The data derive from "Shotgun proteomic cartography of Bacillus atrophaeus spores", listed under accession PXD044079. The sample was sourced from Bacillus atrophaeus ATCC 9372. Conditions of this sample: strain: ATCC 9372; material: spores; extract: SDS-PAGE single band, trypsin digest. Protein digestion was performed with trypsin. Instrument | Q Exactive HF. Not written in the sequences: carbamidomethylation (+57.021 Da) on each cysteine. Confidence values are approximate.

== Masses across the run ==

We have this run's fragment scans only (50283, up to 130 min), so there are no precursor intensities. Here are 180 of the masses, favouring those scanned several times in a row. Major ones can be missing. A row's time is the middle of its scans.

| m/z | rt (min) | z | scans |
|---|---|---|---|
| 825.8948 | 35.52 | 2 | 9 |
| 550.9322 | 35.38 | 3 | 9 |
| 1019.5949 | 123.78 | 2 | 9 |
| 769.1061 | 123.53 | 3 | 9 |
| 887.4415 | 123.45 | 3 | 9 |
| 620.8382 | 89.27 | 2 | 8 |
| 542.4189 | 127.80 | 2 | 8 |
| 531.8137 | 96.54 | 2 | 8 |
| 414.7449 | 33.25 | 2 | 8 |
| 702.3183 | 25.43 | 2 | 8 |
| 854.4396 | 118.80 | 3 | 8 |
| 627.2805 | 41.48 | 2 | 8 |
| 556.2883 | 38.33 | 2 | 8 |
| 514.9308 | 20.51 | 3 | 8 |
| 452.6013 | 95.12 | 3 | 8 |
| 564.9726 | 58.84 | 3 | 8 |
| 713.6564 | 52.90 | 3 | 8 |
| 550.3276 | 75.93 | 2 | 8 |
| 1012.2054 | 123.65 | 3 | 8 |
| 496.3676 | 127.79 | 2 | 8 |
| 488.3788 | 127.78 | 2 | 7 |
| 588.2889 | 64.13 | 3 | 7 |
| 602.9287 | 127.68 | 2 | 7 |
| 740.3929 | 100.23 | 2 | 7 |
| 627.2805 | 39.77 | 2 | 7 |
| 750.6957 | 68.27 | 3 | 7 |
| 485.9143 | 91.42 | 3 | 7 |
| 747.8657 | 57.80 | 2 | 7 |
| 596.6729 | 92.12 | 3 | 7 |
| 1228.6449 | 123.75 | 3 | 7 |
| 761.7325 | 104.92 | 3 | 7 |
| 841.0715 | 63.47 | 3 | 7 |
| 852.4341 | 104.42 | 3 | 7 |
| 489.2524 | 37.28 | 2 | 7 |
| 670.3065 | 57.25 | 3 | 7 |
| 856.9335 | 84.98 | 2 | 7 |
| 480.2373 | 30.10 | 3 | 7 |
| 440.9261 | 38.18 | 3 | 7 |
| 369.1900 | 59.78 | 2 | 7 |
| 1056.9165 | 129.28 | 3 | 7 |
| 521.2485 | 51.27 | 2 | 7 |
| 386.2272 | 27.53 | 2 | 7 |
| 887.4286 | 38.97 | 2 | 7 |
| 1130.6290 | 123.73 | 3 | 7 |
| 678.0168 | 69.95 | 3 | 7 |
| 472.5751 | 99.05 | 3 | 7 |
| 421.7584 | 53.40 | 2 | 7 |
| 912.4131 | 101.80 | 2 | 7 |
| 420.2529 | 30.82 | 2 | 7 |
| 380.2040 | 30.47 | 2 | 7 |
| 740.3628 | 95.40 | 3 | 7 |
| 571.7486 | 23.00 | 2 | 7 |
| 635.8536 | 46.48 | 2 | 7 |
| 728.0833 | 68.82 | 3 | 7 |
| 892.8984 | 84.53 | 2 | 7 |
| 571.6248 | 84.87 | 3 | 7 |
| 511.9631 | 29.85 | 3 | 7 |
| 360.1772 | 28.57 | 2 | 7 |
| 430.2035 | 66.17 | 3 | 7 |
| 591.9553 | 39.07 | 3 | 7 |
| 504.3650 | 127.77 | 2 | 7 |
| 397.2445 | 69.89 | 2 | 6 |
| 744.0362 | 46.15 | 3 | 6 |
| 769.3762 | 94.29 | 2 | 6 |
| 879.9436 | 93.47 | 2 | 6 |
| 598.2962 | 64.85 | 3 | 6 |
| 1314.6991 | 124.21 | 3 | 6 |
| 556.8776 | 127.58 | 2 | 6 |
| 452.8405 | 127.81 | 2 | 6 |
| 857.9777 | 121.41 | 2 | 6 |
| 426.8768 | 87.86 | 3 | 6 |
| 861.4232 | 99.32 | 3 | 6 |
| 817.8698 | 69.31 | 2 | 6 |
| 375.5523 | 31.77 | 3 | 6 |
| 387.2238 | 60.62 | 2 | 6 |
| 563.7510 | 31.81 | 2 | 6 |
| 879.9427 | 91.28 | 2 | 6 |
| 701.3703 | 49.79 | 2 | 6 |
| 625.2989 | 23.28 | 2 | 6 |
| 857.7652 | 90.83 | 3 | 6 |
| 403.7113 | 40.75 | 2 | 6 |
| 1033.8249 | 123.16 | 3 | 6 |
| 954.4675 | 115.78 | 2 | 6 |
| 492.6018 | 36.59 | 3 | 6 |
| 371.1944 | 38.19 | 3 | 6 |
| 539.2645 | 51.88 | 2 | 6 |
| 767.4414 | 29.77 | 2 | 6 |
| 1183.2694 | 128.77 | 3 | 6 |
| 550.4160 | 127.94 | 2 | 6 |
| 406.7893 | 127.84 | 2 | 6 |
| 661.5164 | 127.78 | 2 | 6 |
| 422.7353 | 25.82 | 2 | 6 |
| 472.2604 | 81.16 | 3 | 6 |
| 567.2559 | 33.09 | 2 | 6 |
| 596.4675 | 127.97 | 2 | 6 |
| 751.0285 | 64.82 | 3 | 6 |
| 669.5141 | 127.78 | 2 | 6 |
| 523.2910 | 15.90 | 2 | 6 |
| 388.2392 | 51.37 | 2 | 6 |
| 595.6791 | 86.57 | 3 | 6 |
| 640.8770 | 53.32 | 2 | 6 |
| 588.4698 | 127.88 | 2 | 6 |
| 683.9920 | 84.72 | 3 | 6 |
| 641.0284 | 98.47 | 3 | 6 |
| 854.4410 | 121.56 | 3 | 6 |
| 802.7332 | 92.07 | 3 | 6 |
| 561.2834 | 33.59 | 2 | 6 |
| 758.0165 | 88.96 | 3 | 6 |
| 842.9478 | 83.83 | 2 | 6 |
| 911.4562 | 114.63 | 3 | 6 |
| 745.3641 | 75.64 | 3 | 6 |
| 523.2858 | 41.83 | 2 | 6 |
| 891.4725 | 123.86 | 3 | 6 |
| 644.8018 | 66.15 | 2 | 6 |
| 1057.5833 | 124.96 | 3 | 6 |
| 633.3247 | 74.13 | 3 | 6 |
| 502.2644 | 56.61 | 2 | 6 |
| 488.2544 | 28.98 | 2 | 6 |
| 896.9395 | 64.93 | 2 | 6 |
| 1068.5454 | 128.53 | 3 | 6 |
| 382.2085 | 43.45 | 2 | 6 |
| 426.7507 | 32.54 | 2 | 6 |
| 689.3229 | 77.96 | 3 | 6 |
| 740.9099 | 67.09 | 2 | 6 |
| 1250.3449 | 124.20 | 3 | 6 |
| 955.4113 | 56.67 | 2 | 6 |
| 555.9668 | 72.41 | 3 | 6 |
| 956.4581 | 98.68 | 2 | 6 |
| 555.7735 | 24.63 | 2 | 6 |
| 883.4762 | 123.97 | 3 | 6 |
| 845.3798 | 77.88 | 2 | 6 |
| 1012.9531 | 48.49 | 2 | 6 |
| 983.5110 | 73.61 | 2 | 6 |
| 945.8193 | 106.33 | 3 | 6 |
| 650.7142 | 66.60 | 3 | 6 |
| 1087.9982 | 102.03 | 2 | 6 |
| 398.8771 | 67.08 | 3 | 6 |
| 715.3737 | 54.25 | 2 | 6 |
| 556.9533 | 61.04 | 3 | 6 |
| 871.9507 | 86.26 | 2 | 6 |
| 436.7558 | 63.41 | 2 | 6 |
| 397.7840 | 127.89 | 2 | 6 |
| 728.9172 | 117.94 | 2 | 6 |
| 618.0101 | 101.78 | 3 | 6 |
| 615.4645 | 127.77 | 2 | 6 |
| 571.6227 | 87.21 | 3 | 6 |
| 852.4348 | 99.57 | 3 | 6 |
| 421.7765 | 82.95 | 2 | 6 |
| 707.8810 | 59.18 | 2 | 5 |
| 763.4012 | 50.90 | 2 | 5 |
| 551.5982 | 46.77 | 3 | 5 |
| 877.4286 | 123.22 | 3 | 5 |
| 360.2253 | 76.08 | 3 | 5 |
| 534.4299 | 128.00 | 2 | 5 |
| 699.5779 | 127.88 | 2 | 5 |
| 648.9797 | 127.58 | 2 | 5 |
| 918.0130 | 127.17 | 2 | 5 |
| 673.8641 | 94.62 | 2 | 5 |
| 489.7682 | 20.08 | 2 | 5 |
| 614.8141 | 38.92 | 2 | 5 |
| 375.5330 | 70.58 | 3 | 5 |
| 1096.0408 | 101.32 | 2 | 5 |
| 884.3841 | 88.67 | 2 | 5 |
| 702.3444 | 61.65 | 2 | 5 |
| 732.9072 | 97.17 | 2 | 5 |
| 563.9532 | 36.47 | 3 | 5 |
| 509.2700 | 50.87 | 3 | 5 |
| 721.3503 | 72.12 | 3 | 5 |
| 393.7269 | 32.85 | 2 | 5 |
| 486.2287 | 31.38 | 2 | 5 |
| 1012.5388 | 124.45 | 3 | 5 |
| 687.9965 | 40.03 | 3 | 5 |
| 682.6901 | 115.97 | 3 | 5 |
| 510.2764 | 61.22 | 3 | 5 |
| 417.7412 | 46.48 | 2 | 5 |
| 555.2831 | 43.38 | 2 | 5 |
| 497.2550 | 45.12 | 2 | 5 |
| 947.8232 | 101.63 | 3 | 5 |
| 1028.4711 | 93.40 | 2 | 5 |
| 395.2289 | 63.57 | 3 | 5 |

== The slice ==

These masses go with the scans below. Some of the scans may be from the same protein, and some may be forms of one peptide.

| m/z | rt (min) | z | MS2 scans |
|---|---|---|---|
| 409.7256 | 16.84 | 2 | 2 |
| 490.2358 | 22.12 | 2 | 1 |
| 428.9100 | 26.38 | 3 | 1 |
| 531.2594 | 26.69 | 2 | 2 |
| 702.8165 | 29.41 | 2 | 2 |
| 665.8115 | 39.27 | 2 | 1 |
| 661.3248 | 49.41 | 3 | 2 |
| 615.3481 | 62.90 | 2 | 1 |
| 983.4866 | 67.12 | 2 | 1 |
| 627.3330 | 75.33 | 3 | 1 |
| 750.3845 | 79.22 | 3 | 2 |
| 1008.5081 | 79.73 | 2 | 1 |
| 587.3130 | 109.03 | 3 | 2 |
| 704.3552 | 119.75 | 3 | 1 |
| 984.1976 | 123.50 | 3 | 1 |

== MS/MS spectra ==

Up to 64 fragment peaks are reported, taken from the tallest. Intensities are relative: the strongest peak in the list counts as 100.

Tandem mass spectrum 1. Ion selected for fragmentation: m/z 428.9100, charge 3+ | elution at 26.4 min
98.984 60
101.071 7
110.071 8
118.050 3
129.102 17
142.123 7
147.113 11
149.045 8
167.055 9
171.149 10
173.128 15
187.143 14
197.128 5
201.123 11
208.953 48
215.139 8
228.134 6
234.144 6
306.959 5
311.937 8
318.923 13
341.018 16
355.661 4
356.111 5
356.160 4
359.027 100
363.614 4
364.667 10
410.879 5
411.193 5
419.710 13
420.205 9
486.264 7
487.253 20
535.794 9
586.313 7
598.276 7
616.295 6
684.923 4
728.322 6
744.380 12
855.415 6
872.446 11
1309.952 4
Top hit: LTVVQKEPNEK
Assignment confidence: 0.99
Annotated peaks: 147.113 [y1+], 487.253 [y4+], 616.295 [y5+], 744.380 [y6+], 872.446 [y7+], 486.264 [y8++], 535.794 [y9++], 586.313 [y10++], 215.139 [b2+], 129.102 [y1-H2O+], 598.276 [y5-H2O+], 855.415 [y7-NH3+], 197.128 [b2-H2O+], 187.143 [a2+], 101.071 [imm. Q]

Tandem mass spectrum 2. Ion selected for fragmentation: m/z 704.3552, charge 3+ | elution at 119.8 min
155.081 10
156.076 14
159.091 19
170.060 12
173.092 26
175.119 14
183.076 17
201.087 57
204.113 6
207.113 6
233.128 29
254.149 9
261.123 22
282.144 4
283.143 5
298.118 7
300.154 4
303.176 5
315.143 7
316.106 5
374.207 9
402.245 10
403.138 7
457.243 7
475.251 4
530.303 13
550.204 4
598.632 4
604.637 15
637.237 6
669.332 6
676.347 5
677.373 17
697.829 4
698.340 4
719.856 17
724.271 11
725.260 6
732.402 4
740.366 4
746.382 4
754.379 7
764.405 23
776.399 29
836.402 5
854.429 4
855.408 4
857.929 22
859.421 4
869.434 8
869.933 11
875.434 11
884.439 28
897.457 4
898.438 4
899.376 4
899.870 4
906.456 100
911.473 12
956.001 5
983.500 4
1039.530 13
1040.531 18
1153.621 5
Top hit: no peptide assigned

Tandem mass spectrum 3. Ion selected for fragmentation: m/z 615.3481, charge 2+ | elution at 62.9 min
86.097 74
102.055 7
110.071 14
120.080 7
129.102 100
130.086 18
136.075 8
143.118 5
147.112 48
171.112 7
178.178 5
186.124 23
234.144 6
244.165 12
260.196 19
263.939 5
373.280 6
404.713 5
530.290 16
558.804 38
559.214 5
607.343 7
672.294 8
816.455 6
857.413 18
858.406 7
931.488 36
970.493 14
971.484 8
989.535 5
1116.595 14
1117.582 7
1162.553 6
Top hit: IGKDEQWLIK
Assignment confidence: 0.99
Annotated peaks: 147.112 [y1+], 260.196 [y2+], 373.280 [y3+], 816.455 [y6+], 931.488 [y7+], 530.290 [y8++], 1116.595 [y9+], 558.804 [y9++], 171.112 [b2+], 857.413 [b7+], 970.493 [b8+], 129.102 [y1-H2O+], 130.086 [y1-NH3+], 143.118 [a2+], 186.124 [int. GK], 559.214 [int. DEQW], 86.097 [imm. L/I], 102.055 [imm. E]

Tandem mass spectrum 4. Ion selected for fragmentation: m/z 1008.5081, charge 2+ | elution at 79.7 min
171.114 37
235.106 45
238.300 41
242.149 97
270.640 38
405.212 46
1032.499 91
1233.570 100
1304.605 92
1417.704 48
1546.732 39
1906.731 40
Top hit: AVAIN[Deamidated]ELASNPVTMDDARK
Assignment confidence: 0.90
Annotated peaks: 1032.499 [y9+], 1233.570 [y11+], 1304.605 [y12+], 1417.704 [y13+], 1546.732 [y14+], 171.114 [b2+], 242.149 [b3+]

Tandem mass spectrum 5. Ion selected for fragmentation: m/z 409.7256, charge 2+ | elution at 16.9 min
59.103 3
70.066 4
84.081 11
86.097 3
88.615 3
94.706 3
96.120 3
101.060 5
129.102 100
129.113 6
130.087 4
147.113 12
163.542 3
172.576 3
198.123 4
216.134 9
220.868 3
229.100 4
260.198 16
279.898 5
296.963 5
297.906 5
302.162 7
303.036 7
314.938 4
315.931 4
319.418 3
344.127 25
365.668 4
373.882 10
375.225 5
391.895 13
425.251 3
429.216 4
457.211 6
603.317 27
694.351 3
Top hit: SKPMDIK
Assignment confidence: 0.98
Annotated peaks: 147.113 [y1+], 260.198 [y2+], 375.225 [y3+], 603.317 [y5+], 302.162 [y5++], 216.134 [b2+], 129.102 [y1-H2O+], 130.087 [y1-NH3+], 198.123 [b2-H2O+], 344.127 [int. PMD], 457.211 [int. PMDI], 70.066 [imm. P], 84.081 [imm. K-NH3], 86.097 [imm. L/I]

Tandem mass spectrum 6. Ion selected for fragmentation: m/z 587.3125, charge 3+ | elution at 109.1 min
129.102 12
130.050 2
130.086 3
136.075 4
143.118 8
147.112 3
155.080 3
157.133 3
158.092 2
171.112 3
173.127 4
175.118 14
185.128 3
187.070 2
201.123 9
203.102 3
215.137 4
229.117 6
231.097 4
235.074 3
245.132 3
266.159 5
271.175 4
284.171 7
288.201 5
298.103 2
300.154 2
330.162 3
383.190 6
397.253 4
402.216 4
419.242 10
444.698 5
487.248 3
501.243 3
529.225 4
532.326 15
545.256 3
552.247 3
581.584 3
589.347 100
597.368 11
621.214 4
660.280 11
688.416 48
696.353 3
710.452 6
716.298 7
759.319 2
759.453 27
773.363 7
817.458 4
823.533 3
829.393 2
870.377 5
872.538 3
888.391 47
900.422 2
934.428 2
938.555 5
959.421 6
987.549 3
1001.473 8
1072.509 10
Top hit: ATKEDDIDLAVGIMLR
Assignment confidence: 0.99
Annotated peaks: 175.118 [y1+], 288.201 [y2+], 419.242 [y3+], 532.326 [y4+], 589.347 [y5+], 688.416 [y6+], 759.453 [y7+], 872.538 [y8+], 987.549 [y9+], 487.248 [y13+++], 545.256 [b5+], 660.280 [b6+], 773.363 [b7+], 888.391 [b8+], 444.698 [b8++], 1001.473 [b9+], 501.243 [b9++], 1072.509 [b10+], 158.092 [y1-NH3+], 271.175 [y2-NH3+], 402.216 [y3-NH3+], 155.080 [b2-H2O+], 870.377 [b8-H2O+], 143.118 [int. AV-CO], 157.133 [int. LA-CO], 171.112 [int. AV], 185.128 [int. LA], 201.123 [int. DI-CO], 229.117 [int. DI], 245.132 [int. IM], 300.154 [int. DLA]

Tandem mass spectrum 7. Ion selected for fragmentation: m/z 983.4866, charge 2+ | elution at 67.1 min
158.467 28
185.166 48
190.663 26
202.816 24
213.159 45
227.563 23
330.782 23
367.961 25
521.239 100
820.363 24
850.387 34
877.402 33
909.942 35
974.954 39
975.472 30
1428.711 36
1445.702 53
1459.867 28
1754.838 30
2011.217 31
Top hit: LVTACDKQTVESIKENM
Assignment confidence: 0.60
Annotated peaks: 521.239 [y4+], 850.387 [y7+], 877.402 [y15++], 213.159 [b2+], 1445.702 [b13+], 1428.711 [b13-NH3+], 185.166 [a2+], 974.954 [precursor-NH3++]

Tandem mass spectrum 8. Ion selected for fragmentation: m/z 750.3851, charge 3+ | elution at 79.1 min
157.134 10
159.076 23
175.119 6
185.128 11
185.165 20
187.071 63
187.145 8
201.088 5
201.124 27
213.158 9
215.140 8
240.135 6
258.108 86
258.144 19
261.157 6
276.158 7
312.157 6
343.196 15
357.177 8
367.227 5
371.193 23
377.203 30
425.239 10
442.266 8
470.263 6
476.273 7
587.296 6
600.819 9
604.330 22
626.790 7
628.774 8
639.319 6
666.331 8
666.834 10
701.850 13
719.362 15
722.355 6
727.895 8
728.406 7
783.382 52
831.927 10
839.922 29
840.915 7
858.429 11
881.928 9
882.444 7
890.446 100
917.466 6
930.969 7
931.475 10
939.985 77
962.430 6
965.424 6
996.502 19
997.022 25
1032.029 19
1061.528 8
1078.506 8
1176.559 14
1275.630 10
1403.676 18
Top hit: GEALVTLYANRENVDQVTEK
Assignment confidence: 0.99
Annotated peaks: 276.158 [y2+], 377.203 [y3+], 476.273 [y4+], 604.330 [y5+], 719.362 [y6+], 666.331 [y11++], 701.850 [y12++], 783.382 [y13++], 839.922 [y14++], 890.446 [y15++], 939.985 [y16++], 187.071 [b2+], 258.108 [b3+], 371.193 [b4+], 470.263 [b5+], 258.144 [y2-H2O+], 881.928 [y15-NH3++], 930.969 [y16-H2O++], 931.475 [y16-NH3++], 159.076 [a2+], 343.196 [a4+], 442.266 [a5+], 157.134 [int. AL-CO], 185.128 [int. AL], 185.165 [int. LV-CO], 187.145 [int. TL-CO], 201.088 [int. EA], 201.124 [int. VT], 213.158 [int. LV], 215.140 [int. TL], 666.834 [y11++ 13C]

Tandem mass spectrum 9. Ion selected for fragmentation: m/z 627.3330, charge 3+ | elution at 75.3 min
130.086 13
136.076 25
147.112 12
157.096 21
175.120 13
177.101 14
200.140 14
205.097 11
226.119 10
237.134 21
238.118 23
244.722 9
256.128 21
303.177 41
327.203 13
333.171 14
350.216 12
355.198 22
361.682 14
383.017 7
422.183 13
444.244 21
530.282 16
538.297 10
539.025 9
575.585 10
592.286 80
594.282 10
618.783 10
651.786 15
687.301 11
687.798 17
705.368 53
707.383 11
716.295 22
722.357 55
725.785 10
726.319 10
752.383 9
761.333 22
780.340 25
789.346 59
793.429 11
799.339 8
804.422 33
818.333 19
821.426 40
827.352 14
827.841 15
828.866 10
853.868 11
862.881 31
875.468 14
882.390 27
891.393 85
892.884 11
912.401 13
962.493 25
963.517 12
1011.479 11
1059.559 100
Top hit: VHISNNGVPSAVIGICSR
Assignment confidence: 0.99
Annotated peaks: 175.120 [y1+], 422.183 [y3+], 592.286 [y5+], 705.368 [y6+], 875.468 [y8+], 1059.559 [y10+], 530.282 [y10++], 237.134 [b2+], 350.216 [b3+], 333.171 [b6++], 722.357 [b7+], 361.682 [b7++], 821.426 [b8+], 793.429 [a8+], 238.118 [int. PSA-H2O], 256.128 [int. PSA], 355.198 [int. VPSA]

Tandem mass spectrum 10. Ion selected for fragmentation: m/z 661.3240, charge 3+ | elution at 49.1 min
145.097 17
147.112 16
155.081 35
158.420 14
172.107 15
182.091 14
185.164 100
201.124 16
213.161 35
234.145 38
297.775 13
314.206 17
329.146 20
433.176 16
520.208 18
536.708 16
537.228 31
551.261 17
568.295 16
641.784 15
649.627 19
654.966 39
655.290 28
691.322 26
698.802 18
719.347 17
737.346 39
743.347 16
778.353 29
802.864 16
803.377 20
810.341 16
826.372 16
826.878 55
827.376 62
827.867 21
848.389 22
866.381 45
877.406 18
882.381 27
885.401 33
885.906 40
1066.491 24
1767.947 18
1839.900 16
Top hit: LVTACDKQTVESIKENM[Oxidation]
Assignment confidence: 0.90
Annotated peaks: 537.228 [y4+], 737.346 [y6+], 866.381 [y7+], 1066.491 [y9+], 719.347 [y12++], 885.401 [y15++], 213.161 [b2+], 314.206 [b3+], 520.208 [y4-NH3+], 848.389 [y7-H2O+], 826.372 [y14-NH3++], 185.164 [a2+], 885.906 [y15++ 13C]

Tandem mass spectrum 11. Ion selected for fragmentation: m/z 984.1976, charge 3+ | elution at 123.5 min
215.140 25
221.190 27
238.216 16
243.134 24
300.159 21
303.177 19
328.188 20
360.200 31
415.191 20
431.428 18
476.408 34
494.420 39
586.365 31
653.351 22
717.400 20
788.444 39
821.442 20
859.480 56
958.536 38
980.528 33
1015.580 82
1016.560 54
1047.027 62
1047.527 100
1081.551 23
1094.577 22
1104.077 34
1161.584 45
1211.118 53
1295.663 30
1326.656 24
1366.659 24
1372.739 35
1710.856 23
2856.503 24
Top hit: IDVPAKEAGVVSEIVADEIGVAAMLLGAGR
Assignment confidence: 0.90
Annotated peaks: 303.177 [y3+], 360.200 [y4+], 586.365 [y6+], 717.400 [y7+], 788.444 [y8+], 859.480 [y9+], 958.536 [y10+], 1015.580 [y11+], 1372.739 [y14+], 328.188 [b3+], 980.528 [b10+], 1295.663 [b13+]

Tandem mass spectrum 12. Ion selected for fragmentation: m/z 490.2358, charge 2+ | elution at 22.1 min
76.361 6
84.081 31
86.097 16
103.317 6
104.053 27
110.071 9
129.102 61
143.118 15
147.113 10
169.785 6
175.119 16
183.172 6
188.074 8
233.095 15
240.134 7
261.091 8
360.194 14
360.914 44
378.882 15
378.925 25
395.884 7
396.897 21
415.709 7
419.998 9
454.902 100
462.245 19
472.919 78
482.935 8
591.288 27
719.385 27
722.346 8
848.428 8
Top hit: MEKETWR
Assignment confidence: 0.99
Annotated peaks: 175.119 [y1+], 462.245 [y3+], 591.288 [y4+], 719.385 [y5+], 360.194 [y5++], 848.428 [y6+], 261.091 [b2+], 415.709 [y6-H2O++], 233.095 [a2+], 84.081 [imm. K-NH3], 104.053 [imm. M]

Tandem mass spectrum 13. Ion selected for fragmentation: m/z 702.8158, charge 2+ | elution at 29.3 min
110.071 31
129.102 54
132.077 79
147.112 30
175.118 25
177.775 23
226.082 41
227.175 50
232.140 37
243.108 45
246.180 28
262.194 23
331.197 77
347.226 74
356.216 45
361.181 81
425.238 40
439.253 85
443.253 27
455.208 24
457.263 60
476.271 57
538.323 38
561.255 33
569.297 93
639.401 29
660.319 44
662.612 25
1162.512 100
Top hit: NQGGDSSVVDDPSK
Assignment confidence: 0.90
Annotated peaks: 147.112 [y1+], 331.197 [y3+], 561.255 [y5+], 660.319 [y6+], 1162.512 [y12+], 243.108 [b2+], 129.102 [y1-H2O+], 226.082 [b2-NH3+]

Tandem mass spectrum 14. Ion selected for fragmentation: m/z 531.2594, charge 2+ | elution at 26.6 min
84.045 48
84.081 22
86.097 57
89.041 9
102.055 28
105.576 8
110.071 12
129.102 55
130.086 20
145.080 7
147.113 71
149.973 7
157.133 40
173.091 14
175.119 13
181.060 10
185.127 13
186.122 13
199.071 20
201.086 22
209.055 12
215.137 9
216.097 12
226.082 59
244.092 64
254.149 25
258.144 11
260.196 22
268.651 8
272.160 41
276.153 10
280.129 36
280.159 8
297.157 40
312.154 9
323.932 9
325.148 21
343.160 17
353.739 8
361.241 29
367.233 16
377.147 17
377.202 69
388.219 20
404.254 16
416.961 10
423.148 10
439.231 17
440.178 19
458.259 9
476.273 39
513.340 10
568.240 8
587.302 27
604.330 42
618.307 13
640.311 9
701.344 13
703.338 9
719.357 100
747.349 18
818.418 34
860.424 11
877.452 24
Against scan 8, the neutral mass is about 1187.63 Da lighter. The peaks in common include scan 8's y2+, y3+, y4+, y5+ and y6+.
Top hit: ENVDQVTEK
Assignment confidence: 0.99
Annotated peaks: 147.113 [y1+], 276.153 [y2+], 377.202 [y3+], 476.273 [y4+], 604.330 [y5+], 719.357 [y6+], 818.418 [y7+], 244.092 [b2+], 343.160 [b3+], 129.102 [y1-H2O+], 130.086 [y1-NH3+], 258.144 [y2-H2O+], 458.259 [y4-H2O+], 587.302 [y5-NH3+], 701.344 [y6-H2O+], 226.082 [b2-H2O+], 325.148 [b3-H2O+], 440.178 [b4-H2O+], 568.240 [b5-H2O+], 102.055 [a1+], 216.097 [a2+], 84.045 [imm. E-H2O], 84.081 [imm. K-NH3]

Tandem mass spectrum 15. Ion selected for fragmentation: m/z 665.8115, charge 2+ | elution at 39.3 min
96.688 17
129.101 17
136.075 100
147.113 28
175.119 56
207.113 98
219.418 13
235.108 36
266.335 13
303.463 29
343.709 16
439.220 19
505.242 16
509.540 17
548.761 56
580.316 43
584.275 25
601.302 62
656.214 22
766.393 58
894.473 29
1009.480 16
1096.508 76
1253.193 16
Top hit: YASDQWNYKR
Assignment confidence: 0.99
Annotated peaks: 175.119 [y1+], 580.316 [y4+], 766.393 [y5+], 1009.480 [y7+], 505.242 [y7++], 1096.508 [y8+], 548.761 [y8++], 584.275 [y9++], 235.108 [b2+], 439.220 [y6-NH3++], 207.113 [a2+], 136.075 [imm. Y]

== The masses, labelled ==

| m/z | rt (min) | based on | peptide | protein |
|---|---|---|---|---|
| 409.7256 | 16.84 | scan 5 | SKPMDIK | Glutamyl aminopeptidase (A0ABM5M0B0) |
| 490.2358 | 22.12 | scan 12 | MEKETWR | lipM |
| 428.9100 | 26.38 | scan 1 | LTVVQKEPNEK | YrbG (A0ABM5LZH8) |
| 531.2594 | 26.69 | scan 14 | ENVDQVTEK | Pyrimidine-nucleoside phosphorylase (A0ABM5M2R0) |
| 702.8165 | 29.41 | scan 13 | NQGGDSSVVDDPSK | Pyrimidine-nucleoside phosphorylase (A0ABM5M2R0) |
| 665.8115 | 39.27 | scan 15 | YASDQWNYKR | lipM |
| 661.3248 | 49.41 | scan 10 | LVTACDKQTVESIKENM[Oxidation] | Glutamyl aminopeptidase (A0ABM5M0B0) |
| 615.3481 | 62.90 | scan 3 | IGKDEQWLIK | YrbG (A0ABM5LZH8) |
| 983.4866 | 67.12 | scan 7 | LVTACDKQTVESIKENM (uncertain) | Glutamyl aminopeptidase (A0ABM5M0B0), if the peptide is right |
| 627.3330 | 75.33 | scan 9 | VHISNNGVPSAVIGICSR | Glutamyl aminopeptidase (A0ABM5M0B0) |
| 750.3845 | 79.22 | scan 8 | GEALVTLYANRENVDQVTEK | Pyrimidine-nucleoside phosphorylase (A0ABM5M2R0) |
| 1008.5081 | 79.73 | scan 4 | AVAIN[Deamidated]ELASNPVTMDDARK | lipM |
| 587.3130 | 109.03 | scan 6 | ATKEDDIDLAVGIMLR | Pyrimidine-nucleoside phosphorylase (A0ABM5M2R0) |
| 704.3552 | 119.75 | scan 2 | unassigned | - |
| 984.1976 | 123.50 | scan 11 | IDVPAKEAGVVSEIVADEIGVAAMLLGAGR | Pyrimidine-nucleoside phosphorylase (A0ABM5M2R0) |

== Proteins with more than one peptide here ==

- Scans 1 and 3: 2 peptides of YrbG (BATR1942_11570, A0ABM5LZH8). These scans cover residues 144-154 and 176-185 of its 219 residues.
- Scans 4, 12 and 15: 3 peptides of Octanoyltransferase LipM (lipM, A0ABN3ZFJ4). These scans cover residues 1-7, 216-234 and 269-278 of its 278 residues.
- Scans 5, 9 and 10: 3 peptides of Glutamyl aminopeptidase (BATR1942_12735, A0ABM5M0B0). These scans cover residues 128-134, 300-317 and 341-357 of its 357 residues. Scan 7 may belong here too.
- Scans 6, 8, 11, 13 and 14: 5 peptides of Pyrimidine-nucleoside phosphorylase (BATR1942_17740, A0ABM5M2R0). These scans cover residues 315-328, 336-381 and 391-410 of its 433 residues.